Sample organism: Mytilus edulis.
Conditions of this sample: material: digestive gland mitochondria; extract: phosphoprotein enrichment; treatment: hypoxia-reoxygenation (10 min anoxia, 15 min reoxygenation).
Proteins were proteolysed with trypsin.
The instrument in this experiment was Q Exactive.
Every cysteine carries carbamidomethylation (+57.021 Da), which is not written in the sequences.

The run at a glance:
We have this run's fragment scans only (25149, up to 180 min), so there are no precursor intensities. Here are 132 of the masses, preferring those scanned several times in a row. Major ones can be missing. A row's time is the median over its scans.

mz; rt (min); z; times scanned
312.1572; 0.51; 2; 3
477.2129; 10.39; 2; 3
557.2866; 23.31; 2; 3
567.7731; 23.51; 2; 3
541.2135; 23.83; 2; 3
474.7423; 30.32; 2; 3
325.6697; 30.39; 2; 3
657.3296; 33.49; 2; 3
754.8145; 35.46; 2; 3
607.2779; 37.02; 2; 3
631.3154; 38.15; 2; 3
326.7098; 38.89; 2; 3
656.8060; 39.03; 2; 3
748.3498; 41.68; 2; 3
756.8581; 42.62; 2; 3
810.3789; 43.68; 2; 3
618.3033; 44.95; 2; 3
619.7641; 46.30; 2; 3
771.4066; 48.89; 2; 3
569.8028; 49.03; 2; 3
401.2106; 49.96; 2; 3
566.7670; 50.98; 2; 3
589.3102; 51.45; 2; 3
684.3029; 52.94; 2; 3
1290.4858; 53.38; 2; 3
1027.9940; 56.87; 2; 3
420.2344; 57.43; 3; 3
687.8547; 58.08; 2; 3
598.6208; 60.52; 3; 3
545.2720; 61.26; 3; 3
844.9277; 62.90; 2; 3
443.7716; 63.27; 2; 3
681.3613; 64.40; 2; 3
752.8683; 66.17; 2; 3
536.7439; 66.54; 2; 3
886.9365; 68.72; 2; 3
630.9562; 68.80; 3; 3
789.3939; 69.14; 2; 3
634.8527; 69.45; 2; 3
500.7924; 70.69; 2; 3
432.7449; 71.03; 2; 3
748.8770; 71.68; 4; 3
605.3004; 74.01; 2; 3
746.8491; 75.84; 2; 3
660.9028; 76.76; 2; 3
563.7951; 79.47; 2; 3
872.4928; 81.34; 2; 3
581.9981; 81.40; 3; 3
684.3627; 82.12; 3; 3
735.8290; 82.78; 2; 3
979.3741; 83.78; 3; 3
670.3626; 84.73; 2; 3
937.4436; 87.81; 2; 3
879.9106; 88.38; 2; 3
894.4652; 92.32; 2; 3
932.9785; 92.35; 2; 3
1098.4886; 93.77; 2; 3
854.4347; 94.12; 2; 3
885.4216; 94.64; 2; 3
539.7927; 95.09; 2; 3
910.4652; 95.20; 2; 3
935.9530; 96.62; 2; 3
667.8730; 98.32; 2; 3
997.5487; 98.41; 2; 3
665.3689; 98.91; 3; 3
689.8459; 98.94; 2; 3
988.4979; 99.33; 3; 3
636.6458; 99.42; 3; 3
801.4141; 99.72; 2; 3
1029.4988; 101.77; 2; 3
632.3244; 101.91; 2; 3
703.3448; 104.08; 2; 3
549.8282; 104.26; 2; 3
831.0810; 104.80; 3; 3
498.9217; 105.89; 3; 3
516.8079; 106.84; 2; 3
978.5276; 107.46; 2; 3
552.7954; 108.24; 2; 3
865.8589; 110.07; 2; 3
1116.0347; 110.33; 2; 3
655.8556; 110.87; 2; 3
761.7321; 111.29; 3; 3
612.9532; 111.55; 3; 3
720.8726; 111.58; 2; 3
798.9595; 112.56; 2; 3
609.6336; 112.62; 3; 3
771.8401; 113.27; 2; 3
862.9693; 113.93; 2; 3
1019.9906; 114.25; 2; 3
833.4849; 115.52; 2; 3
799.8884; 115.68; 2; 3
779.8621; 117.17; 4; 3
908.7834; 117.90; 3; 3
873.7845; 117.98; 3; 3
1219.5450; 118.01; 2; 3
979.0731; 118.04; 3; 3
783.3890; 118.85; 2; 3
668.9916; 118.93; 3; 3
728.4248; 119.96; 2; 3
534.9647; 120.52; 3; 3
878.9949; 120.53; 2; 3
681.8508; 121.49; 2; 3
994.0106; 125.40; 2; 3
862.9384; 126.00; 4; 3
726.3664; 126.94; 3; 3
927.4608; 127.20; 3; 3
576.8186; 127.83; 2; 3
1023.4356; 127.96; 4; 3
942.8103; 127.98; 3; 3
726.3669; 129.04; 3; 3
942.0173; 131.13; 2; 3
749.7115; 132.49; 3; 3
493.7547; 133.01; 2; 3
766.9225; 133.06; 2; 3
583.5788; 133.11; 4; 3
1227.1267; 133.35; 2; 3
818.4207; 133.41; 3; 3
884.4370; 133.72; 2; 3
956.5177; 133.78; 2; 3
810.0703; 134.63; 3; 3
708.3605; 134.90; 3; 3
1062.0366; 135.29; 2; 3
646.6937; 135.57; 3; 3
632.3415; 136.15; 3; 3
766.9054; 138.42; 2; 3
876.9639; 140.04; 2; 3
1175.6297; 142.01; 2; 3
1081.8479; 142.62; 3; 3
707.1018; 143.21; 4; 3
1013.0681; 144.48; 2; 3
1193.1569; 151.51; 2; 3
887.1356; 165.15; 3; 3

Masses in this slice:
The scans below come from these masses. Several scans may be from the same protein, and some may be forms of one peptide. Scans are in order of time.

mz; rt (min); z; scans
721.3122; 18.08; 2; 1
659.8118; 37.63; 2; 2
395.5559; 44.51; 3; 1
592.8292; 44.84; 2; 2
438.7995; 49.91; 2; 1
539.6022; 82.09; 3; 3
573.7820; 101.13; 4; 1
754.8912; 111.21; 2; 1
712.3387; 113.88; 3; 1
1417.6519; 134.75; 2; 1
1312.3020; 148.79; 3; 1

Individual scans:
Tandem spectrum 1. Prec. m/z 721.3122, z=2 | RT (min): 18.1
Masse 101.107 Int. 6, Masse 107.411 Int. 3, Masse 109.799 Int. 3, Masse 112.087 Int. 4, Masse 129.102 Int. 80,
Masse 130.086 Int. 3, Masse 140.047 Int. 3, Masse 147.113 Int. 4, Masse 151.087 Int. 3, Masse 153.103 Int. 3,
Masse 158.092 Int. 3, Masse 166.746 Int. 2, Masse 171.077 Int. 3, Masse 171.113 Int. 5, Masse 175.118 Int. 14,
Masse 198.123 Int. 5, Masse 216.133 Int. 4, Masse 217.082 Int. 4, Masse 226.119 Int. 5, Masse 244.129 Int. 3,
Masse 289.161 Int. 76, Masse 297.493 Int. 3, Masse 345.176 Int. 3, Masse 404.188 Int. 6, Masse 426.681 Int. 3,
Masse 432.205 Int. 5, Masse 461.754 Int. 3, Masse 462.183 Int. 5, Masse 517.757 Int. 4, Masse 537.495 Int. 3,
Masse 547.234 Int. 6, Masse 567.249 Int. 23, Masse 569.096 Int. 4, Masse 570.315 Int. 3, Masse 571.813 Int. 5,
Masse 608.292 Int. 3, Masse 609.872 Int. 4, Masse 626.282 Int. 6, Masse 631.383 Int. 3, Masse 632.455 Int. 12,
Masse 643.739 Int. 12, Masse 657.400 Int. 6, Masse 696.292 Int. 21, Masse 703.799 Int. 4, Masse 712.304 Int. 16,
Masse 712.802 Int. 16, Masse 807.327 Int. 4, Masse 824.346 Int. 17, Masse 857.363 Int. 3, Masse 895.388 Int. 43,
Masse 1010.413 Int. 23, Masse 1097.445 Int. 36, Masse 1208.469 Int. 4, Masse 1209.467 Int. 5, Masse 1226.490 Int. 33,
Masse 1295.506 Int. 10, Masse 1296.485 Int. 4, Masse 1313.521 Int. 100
Hits:
1. KSESDAQEYDGGR (high)
Fragment matches:
m/z 101.107: a1
m/z 112.087: imm. R-NH3
m/z 158.092: y1-NH3
m/z 175.118: y1
m/z 198.123: b2-H2O
m/z 216.133: b2
m/z 217.082: int. SE
m/z 289.161: y3
m/z 345.176: b3
m/z 404.188: y4
m/z 432.205: b4
m/z 547.234: b5
m/z 567.249: y5
m/z 696.292: y6
m/z 712.304: parent-H2O^2+
m/z 712.802: parent-NH3^2+
m/z 807.327: y7-NH3
m/z 824.346: y7
m/z 857.363: b8-H2O
m/z 895.388: y8
m/z 1010.413: y9
m/z 1097.445: y10
m/z 1208.469: y11-H2O
m/z 1209.467: y11-NH3
m/z 1226.490: y11
m/z 1295.506: y12-H2O
m/z 1296.485: y12-NH3
m/z 1313.521: y12

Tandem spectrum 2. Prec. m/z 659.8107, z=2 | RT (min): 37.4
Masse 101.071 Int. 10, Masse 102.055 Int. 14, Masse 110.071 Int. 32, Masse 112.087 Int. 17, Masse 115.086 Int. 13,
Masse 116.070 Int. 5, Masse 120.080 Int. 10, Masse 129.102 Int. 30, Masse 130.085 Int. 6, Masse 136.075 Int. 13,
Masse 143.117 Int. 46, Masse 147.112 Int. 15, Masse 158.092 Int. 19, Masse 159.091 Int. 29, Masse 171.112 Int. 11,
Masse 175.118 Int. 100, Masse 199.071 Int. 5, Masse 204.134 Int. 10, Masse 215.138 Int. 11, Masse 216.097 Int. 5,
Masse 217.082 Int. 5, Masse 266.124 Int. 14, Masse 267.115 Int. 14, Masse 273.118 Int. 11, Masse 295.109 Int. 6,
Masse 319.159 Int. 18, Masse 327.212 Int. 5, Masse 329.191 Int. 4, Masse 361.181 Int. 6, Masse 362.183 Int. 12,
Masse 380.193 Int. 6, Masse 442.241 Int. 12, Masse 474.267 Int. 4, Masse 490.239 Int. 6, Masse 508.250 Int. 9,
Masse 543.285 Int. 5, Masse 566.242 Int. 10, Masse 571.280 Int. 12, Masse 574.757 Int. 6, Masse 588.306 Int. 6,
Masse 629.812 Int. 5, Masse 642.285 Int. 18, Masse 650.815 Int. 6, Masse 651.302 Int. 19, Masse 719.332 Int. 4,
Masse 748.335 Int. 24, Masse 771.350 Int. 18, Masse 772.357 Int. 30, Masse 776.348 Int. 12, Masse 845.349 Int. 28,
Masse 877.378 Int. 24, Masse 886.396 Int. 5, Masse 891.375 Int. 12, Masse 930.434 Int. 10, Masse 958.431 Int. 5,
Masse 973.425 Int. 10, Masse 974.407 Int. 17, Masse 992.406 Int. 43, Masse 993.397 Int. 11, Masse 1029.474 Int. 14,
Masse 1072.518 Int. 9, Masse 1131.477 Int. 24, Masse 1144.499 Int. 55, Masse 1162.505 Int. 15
Hits:
1. GIRDECNLADR (high)
Fragment matches:
m/z 102.055: imm. E
m/z 112.087: imm. R-NH3
m/z 143.117: a2
m/z 158.092: y1-NH3
m/z 171.112: b2
m/z 175.118: y1
m/z 273.118: y2-NH3
m/z 327.212: b3
m/z 361.181: y3
m/z 442.241: b4
m/z 474.267: y4
m/z 543.285: a5
m/z 566.242: y9-NH3^2+
m/z 571.280: b5
m/z 574.757: y9^2+
m/z 588.306: y5
m/z 748.335: y6
m/z 845.349: b7
m/z 877.378: y7
m/z 930.434: a8
m/z 958.431: b8
m/z 992.406: y8
m/z 1029.474: b9
m/z 1131.477: y9-NH3
m/z 1144.499: b10

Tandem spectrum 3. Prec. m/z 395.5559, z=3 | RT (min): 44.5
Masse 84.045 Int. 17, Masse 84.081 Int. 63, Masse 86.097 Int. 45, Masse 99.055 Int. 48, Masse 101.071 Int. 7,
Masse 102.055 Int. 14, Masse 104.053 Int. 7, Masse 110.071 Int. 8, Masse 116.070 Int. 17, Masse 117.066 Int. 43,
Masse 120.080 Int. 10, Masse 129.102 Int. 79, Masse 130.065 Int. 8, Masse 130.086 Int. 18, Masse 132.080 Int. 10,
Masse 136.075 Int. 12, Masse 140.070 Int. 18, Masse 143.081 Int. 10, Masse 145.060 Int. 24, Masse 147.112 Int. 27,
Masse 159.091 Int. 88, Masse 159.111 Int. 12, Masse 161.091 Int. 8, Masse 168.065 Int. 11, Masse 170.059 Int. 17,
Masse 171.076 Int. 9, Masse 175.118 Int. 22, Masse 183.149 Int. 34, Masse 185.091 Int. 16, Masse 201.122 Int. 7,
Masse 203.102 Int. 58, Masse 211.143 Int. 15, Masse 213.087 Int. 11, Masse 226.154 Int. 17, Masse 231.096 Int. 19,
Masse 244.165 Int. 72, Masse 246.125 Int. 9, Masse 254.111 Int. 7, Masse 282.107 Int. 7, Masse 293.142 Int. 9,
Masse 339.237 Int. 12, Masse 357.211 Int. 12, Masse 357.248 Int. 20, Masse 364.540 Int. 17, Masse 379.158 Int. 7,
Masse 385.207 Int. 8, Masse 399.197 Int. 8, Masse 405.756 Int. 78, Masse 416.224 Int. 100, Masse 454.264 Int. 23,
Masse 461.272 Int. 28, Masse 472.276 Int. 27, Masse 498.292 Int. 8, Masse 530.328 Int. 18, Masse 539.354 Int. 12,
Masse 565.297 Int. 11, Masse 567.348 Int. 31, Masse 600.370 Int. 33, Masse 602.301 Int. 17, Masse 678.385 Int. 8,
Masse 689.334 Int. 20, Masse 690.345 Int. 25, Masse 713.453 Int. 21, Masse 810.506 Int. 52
Hits:
1. GSTEPLKDLPK (high)
Fragment matches:
m/z 84.045: imm. E-H2O
m/z 84.081: imm. K-NH3
m/z 86.097: imm. L/I
m/z 102.055: imm. E
m/z 117.066: a2
m/z 129.102: y1-H2O
m/z 130.086: y1-NH3
m/z 145.060: b2
m/z 147.112: y1
m/z 226.154: y2-H2O
m/z 244.165: y2
m/z 339.237: y3-H2O
m/z 357.211: int. LKD
m/z 357.248: y3
m/z 405.756: y7^2+
m/z 454.264: y4-H2O
m/z 461.272: y8-H2O^2+
m/z 472.276: y4
m/z 567.348: int. PLKDL
m/z 600.370: y5
m/z 713.453: y6
m/z 810.506: y7

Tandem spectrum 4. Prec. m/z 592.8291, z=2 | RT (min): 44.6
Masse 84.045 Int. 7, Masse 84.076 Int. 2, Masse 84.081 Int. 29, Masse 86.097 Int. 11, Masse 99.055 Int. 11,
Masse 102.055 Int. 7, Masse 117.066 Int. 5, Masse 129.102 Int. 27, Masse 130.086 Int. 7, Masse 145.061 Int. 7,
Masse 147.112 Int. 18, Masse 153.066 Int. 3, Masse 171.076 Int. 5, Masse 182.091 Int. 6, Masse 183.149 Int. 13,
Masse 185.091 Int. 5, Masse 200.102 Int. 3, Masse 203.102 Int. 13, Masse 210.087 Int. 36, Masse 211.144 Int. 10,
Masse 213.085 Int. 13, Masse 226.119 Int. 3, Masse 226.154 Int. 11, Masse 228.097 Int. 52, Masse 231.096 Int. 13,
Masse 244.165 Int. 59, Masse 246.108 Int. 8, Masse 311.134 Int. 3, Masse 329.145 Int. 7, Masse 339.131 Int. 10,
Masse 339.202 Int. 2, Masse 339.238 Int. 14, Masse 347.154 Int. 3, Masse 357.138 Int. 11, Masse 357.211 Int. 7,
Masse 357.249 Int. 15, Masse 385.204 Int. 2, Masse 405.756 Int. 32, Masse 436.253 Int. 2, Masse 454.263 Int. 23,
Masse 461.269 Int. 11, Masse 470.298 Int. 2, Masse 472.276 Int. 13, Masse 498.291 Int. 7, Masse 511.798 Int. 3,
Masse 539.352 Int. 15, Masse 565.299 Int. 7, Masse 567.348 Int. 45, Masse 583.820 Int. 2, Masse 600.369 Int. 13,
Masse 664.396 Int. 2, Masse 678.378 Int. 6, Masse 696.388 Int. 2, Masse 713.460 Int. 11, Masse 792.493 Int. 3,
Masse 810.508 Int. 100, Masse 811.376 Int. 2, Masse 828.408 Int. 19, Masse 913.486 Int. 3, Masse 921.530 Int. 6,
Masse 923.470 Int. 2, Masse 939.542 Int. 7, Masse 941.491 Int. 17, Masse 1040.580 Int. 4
Same neutral mass as scan 3, in a different charge state and at about the same time. Shared peaks include that scan's y1, y2, y3, y4, y5, y6, y7 and y7^2+.
Hits:
1. GSTEPLKDLPK (high)
Fragment matches:
m/z 84.045: imm. E-H2O
m/z 84.081: imm. K-NH3
m/z 86.097: imm. L/I
m/z 102.055: imm. E
m/z 117.066: a2
m/z 129.102: y1-H2O
m/z 130.086: y1-NH3
m/z 145.061: b2
m/z 147.112: y1
m/z 183.149: int. PL-CO
m/z 203.102: int. TE-CO
m/z 211.144: int. PL
m/z 213.085: int. TE-H2O
m/z 226.154: y2-H2O
m/z 228.097: b3-H2O
m/z 231.096: int. TE
m/z 244.165: y2
m/z 246.108: b3
m/z 339.238: y3-H2O
m/z 357.138: b4-H2O
m/z 357.211: int. LKD
m/z 357.249: y3
m/z 405.756: y7^2+
m/z 454.263: y4-H2O
m/z 461.269: y8-H2O^2+
m/z 470.298: int. LKDL
m/z 472.276: y4
m/z 511.798: y9-H2O^2+
m/z 567.348: int. PLKDL
m/z 583.820: parent-H2O^2+
m/z 600.369: y5
m/z 713.460: y6
m/z 792.493: y7-H2O
m/z 810.508: y7
m/z 811.376: b8-NH3
m/z 828.408: b8
m/z 921.530: y8-H2O
m/z 939.542: y8
m/z 941.491: b9

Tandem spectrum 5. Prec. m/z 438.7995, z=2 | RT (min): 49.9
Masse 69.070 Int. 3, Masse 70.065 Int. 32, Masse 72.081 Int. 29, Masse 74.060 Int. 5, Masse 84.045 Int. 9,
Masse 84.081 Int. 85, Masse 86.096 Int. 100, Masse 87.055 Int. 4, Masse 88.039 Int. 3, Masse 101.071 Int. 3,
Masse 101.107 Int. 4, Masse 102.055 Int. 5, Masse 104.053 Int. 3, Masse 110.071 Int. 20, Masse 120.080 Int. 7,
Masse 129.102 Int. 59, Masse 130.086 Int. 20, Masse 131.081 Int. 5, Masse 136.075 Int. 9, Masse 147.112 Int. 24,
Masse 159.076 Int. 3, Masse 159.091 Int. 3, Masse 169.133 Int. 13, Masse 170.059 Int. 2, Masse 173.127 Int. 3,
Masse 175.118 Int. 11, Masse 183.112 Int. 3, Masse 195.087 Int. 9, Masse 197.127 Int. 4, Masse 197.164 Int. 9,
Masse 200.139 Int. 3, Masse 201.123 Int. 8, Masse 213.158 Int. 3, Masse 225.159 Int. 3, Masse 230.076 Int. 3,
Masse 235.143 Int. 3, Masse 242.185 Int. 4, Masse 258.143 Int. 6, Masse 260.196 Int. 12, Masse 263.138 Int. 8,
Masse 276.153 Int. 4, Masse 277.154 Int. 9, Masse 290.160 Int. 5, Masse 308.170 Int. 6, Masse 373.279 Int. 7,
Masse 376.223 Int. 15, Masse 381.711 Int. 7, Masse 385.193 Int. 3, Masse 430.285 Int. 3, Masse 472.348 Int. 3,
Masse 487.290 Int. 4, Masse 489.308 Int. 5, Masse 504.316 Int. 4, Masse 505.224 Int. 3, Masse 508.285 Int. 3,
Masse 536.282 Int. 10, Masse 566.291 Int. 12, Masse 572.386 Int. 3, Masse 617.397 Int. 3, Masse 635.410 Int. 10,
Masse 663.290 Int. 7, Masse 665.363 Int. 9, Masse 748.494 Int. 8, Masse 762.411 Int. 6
Hits:
1. KLYVLLK (high)
Fragment matches:
m/z 72.081: imm. V
m/z 84.081: imm. K-NH3
m/z 86.096: imm. L/I
m/z 101.107: a1
m/z 129.102: y1-H2O
m/z 130.086: y1-NH3
m/z 136.075: imm. Y
m/z 147.112: y1
m/z 225.159: b2-NH3
m/z 242.185: b2
m/z 260.196: y2
m/z 373.279: y3
m/z 376.223: int. LYV
m/z 430.285: parent-NH3^2+
m/z 472.348: y4
m/z 487.290: b4-NH3
m/z 489.308: int. LYVL
m/z 504.316: b4
m/z 617.397: b5
m/z 635.410: y5
m/z 748.494: y6

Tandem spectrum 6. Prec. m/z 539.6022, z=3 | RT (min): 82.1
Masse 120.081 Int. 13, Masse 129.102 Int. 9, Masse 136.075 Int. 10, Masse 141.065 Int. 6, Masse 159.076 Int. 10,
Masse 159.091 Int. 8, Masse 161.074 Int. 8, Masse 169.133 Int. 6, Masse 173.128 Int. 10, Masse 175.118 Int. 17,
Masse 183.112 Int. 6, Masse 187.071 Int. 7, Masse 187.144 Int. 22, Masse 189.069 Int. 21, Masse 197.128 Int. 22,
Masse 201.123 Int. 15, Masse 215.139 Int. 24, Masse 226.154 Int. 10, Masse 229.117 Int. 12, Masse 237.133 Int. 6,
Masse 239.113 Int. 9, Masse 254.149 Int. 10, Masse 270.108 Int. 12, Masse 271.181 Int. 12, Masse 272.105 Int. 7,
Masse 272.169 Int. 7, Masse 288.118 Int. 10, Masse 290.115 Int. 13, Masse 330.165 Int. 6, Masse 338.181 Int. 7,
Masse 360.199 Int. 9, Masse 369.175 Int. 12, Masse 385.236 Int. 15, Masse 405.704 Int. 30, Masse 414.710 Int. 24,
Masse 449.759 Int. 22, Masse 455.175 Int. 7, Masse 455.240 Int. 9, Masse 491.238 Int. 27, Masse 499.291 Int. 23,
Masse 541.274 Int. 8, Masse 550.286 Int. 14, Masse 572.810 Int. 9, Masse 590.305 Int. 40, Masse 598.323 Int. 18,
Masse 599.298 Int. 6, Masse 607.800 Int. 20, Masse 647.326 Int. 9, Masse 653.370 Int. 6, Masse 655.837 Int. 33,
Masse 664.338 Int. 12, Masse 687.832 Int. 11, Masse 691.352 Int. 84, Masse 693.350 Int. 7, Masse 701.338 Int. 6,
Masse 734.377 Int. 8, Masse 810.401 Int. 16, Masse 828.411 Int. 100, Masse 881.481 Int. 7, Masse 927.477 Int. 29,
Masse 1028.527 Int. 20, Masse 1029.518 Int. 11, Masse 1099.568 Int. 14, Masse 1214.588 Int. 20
Hits:
1. MGTLDATVHTVMANR (high)
Fragment matches:
m/z 141.065: int. GT-H2O
m/z 159.076: int. GT
m/z 161.074: a2
m/z 173.128: int. TV-CO
m/z 175.118: y1
m/z 183.112: int. TV-H2O
m/z 187.071: int. DA
m/z 187.144: int. TL-CO
m/z 189.069: b2
m/z 197.128: int. TL-H2O
m/z 201.123: int. TV
m/z 215.139: int. TL
m/z 229.117: int. LD
m/z 237.133: int. VH
m/z 239.113: int. HT
m/z 270.108: int. DAT-H2O
m/z 272.105: b3-H2O
m/z 288.118: int. DAT
m/z 290.115: b3
m/z 330.165: int. TLD
m/z 338.181: int. TVH
m/z 360.199: y3
m/z 405.704: y7-H2O^2+
m/z 414.710: y7^2+
m/z 455.240: y8-H2O^2+
m/z 491.238: y4
m/z 550.286: y10^2+
m/z 590.305: y5
m/z 607.800: y11^2+
m/z 664.338: y12^2+
m/z 691.352: y6
m/z 734.377: y14-H2O^2+
m/z 810.401: y7-H2O
m/z 828.411: y7
m/z 927.477: y8
m/z 1028.527: y9
m/z 1099.568: y10
m/z 1214.588: y11

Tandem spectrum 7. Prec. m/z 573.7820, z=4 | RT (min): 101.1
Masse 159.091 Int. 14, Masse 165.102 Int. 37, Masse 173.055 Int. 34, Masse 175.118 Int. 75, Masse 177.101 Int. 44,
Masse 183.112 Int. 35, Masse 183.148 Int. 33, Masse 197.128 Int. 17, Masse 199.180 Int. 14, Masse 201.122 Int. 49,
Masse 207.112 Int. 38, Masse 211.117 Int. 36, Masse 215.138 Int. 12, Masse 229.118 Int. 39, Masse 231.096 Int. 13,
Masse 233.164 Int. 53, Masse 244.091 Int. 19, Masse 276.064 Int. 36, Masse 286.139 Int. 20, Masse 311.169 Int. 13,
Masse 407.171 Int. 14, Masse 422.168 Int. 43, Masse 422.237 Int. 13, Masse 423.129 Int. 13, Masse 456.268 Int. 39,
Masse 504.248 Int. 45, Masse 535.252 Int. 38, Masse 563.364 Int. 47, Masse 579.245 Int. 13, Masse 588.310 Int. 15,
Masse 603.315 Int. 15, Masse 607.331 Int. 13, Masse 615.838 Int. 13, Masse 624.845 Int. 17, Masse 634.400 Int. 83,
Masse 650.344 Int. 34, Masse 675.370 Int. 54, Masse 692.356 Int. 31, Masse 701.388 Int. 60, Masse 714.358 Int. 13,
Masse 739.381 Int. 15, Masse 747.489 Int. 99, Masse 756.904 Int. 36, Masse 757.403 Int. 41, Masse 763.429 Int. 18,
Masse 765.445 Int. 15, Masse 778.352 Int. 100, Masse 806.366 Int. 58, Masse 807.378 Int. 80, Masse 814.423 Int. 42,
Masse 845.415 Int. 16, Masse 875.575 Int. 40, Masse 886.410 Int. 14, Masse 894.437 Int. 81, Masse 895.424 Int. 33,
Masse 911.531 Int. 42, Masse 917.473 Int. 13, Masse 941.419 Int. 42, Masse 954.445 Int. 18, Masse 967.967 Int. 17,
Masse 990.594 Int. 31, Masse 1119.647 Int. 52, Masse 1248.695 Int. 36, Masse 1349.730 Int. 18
Hits:
1. LDGAFCDYTEEDKLAFLKR selected as M+1 (high)
Fragment matches:
m/z 173.055: int. DG
m/z 175.118: y1
m/z 201.122: a2
m/z 229.118: b2
m/z 231.096: int. TE
m/z 244.091: int. DGA
m/z 276.064: int. CD
m/z 286.139: b3
m/z 423.129: int. FCD
m/z 504.248: b5
m/z 563.364: y4
m/z 615.838: y10-H2O^2+
m/z 624.845: y10^2+
m/z 634.400: y5
m/z 675.370: y11^2+
m/z 747.489: y6
m/z 756.904: y12^2+
m/z 757.403: y12^2+ M+1
m/z 814.423: y13^2+
m/z 875.575: y7
m/z 894.437: y14^2+
m/z 967.967: y15^2+
m/z 990.594: y8
m/z 1119.647: y9
m/z 1248.695: y10
m/z 1349.730: y11

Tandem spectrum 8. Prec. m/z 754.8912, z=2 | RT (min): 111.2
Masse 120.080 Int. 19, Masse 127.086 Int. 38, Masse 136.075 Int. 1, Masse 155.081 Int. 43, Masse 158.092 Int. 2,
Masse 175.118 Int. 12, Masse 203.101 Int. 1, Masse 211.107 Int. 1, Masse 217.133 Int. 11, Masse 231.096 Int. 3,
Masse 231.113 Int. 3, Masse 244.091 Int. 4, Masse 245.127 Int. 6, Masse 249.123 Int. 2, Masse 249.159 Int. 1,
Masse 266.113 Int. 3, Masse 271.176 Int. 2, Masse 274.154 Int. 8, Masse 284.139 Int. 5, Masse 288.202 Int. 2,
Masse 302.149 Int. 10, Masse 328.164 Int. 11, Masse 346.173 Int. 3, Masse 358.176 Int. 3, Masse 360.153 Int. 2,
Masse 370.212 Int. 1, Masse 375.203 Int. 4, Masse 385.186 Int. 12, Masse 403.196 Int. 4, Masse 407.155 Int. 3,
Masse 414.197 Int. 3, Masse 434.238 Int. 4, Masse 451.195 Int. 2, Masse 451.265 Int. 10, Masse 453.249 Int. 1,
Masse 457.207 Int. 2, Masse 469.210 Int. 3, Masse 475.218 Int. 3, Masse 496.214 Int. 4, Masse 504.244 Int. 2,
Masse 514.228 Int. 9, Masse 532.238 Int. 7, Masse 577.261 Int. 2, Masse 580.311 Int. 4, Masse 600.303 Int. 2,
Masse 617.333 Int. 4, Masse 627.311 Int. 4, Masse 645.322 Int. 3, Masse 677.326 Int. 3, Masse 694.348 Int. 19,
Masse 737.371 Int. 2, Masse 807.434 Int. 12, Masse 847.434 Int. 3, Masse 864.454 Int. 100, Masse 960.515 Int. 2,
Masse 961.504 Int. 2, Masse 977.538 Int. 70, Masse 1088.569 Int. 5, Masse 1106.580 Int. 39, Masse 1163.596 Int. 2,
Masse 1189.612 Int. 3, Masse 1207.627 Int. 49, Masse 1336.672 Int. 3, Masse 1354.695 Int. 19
Hits:
1. GPFTEIGINEYLR (high)
Fragment matches:
m/z 120.080: imm. F
m/z 127.086: a2
m/z 136.075: imm. Y
m/z 155.081: b2
m/z 158.092: y1-NH3
m/z 175.118: y1
m/z 203.101: int. TE-CO
m/z 217.133: int. PF-CO
m/z 231.096: int. TE
m/z 231.113: int. FT-H2O
m/z 244.091: int. NE
m/z 245.127: int. PF
m/z 249.123: int. FT
m/z 271.176: y2-NH3
m/z 274.154: a3
m/z 284.139: b3-H2O
m/z 288.202: y2
m/z 302.149: b3
m/z 328.164: int. PFT-H2O
m/z 346.173: int. PFT
m/z 375.203: a4
m/z 385.186: b4-H2O
m/z 403.196: b4
m/z 407.155: int. NEY
m/z 414.197: int. GINE
m/z 434.238: y3-NH3
m/z 451.265: y3
m/z 475.218: int. PFTE
m/z 504.244: a5
m/z 514.228: b5-H2O
m/z 532.238: b5
m/z 580.311: y4
m/z 627.311: b6-H2O
m/z 645.322: b6
m/z 677.326: y5-NH3
m/z 694.348: y5
m/z 807.434: y6
m/z 847.434: y7-NH3
m/z 864.454: y7
m/z 960.515: y8-NH3
m/z 977.538: y8
m/z 1088.569: y9-H2O
m/z 1106.580: y9
m/z 1189.612: y10-H2O
m/z 1207.627: y10
m/z 1354.695: y11

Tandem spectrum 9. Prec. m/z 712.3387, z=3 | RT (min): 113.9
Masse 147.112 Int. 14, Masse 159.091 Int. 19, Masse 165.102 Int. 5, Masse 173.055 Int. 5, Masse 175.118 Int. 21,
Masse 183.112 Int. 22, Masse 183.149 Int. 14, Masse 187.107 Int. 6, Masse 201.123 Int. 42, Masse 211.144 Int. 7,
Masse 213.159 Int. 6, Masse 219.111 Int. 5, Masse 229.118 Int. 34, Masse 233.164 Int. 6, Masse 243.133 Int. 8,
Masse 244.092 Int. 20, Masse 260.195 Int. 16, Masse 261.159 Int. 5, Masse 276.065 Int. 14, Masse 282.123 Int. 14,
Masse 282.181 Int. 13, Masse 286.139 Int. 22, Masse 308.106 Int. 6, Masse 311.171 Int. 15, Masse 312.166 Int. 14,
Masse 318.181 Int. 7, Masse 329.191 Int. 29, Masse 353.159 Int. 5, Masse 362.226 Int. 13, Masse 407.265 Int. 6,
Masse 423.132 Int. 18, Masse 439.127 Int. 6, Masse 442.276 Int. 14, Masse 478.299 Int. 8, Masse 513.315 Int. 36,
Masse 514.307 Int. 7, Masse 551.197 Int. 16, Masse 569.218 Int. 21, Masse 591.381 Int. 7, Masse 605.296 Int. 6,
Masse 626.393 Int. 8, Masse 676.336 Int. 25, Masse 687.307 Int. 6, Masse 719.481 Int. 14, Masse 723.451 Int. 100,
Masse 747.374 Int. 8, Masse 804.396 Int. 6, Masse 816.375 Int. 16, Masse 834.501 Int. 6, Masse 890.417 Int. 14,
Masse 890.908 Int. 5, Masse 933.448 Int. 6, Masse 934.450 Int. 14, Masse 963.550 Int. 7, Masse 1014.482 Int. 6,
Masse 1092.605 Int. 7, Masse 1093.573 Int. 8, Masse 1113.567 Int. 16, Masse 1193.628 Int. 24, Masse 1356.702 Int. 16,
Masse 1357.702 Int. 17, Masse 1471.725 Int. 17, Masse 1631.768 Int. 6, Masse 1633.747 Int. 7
Hits:
1. LDGAFCDYTEEDKLAFLK (high)
Fragment matches:
m/z 147.112: y1
m/z 201.123: a2
m/z 229.118: b2
m/z 244.092: int. DGA
m/z 260.195: y2
m/z 286.139: b3
m/z 407.265: y3
m/z 423.132: int. FCD
m/z 439.127: int. CDY
m/z 478.299: y4
m/z 591.381: y5
m/z 719.481: y6
m/z 816.375: y13^2+
m/z 834.501: y7
m/z 963.550: y8
m/z 1092.605: y9
m/z 1193.628: y10
m/z 1356.702: y11
m/z 1357.702: y11 M+1
m/z 1471.725: y12
m/z 1631.768: y13

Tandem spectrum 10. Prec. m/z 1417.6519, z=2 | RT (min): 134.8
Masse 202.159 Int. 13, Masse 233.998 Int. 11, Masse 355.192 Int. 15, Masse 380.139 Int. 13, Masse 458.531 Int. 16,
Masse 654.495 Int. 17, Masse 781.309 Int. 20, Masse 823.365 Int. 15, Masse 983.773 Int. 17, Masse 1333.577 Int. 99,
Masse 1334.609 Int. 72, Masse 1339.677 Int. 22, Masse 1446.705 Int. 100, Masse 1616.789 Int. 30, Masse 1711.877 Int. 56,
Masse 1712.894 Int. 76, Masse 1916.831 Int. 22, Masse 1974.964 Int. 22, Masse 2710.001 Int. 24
Hits:
1. NCQESQLCVVAVLPNILDCQSACR (low)
Fragment matches:
m/z 781.309: y6
m/z 1446.705: y12
m/z 1616.789: y14
m/z 1974.964: y17

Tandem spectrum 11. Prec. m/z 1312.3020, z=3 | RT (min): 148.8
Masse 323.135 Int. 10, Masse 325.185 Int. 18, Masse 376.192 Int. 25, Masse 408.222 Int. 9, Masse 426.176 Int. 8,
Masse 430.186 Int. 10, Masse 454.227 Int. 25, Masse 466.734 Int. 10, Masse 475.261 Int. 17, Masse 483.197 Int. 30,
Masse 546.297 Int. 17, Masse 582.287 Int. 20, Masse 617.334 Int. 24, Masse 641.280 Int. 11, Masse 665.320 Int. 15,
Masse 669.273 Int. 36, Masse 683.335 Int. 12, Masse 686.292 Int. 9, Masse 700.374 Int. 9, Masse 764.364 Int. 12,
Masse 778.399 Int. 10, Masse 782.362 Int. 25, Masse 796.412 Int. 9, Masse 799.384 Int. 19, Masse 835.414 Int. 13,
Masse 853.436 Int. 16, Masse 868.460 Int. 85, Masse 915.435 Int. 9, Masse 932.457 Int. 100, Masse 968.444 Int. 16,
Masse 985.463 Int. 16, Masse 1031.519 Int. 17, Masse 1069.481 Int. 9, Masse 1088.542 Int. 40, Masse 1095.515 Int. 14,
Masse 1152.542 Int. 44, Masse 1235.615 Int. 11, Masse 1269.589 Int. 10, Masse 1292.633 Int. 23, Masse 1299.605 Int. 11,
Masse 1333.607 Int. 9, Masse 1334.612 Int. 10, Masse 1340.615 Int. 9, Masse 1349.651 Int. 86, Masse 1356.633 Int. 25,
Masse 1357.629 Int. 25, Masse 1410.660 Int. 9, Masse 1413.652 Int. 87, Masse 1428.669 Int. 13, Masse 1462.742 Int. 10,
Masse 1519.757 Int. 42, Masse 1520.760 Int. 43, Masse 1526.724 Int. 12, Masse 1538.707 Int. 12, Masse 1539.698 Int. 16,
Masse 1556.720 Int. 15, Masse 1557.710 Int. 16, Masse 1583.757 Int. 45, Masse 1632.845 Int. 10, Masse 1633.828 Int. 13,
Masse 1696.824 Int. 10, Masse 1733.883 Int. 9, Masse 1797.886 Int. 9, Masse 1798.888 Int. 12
Hits:
1. QQWGWLWTEAAAQPNLEQTLGIGGFGYPAM(ox)AAVNSR (high)
Fragment matches:
m/z 325.185: int. PNL
m/z 376.192: y3
m/z 426.176: b3-NH3
m/z 430.186: int. WGW
m/z 454.227: int. PNLE
m/z 466.734: y9^2+
m/z 475.261: y4
m/z 483.197: b4-NH3
m/z 546.297: y5
m/z 582.287: int. PNLEQ
m/z 617.334: y6
m/z 669.273: b5-NH3
m/z 683.335: int. PNLEQT
m/z 700.374: y7-CH4SO
m/z 764.364: y7
m/z 782.362: b6-NH3
m/z 799.384: b6
m/z 835.414: y8
m/z 868.460: y9-CH4SO
m/z 915.435: y9-NH3
m/z 932.457: y9
m/z 968.444: b7-NH3
m/z 985.463: b7
m/z 1031.519: y10-CH4SO
m/z 1069.481: b8-NH3
m/z 1088.542: y11-CH4SO
m/z 1095.515: y10
m/z 1152.542: y11
m/z 1235.615: y12-CH4SO
m/z 1292.633: y13-CH4SO
m/z 1299.605: y12
m/z 1340.615: b11-NH3
m/z 1349.651: y14-CH4SO
m/z 1356.633: y13
m/z 1357.629: b11
m/z 1410.660: b12-H2O
m/z 1413.652: y14
m/z 1428.669: b12
m/z 1462.742: y15-CH4SO
m/z 1519.757: y16-CH4SO
m/z 1520.760: y16-CH4SO M+1
m/z 1526.724: y15
m/z 1538.707: b13-H2O
m/z 1539.698: b13-NH3
m/z 1556.720: b13
m/z 1583.757: y16
m/z 1632.845: y17-CH4SO
m/z 1696.824: y17
m/z 1733.883: y18-CH4SO
m/z 1797.886: y18
m/z 1798.888: y18 M+1

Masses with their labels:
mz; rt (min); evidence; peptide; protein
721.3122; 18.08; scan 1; KSESDAQEYDGGR; protein disulfide-isomerase (A0A8S3PWP0)
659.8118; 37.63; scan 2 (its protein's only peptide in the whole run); GIRDECNLADR; Protein sleepless (A0A8S3QZX6) (rests on one peptide)
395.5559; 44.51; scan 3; GSTEPLKDLPK; protein disulfide-isomerase (A0A8S3PWP0)
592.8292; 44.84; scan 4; GSTEPLKDLPK; protein disulfide-isomerase (A0A8S3PWP0)
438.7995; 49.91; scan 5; KLYVLLK; protein disulfide-isomerase (A0A8S3PWP0)
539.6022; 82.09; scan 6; MGTLDATVHTVMANR; protein disulfide-isomerase (A0A8S3PWP0)
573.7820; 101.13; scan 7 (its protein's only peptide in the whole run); LDGAFCDYTEEDKLAFLKR selected as M+1; Udp (A0A8S3SUU6) (rests on one peptide)
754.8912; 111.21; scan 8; GPFTEIGINEYLR; protein disulfide-isomerase (A0A8S3PWP0)
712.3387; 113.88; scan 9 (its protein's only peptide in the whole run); LDGAFCDYTEEDKLAFLK; Udp (A0A8S3SUU6) (rests on one peptide)
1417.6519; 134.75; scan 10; NCQESQLCVVAVLPNILDCQSACR (uncertain); protein disulfide-isomerase (A0A8S3PWP0), if the peptide is right
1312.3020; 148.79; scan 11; QQWGWLWTEAAAQPNLEQTLGIGGFGYPAM(ox)AAVNSR; protein disulfide-isomerase (A0A8S3PWP0)

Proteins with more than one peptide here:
- Scans 1, 3, 4, 5, 6, 8 and 11: 6 peptides of protein disulfide-isomerase (MEDL_3783, A0A8S3PWP0). These scans cover residues 70-84, 101-113, 187-222, 224-243 and 250-260 of its 294 residues. Scan 10 may belong here too.
- Scans 7 and 9: 2 peptides of Udp (MEDL_37939, A0A8S3SUU6). These scans cover residues 219-237 of its 312 residues.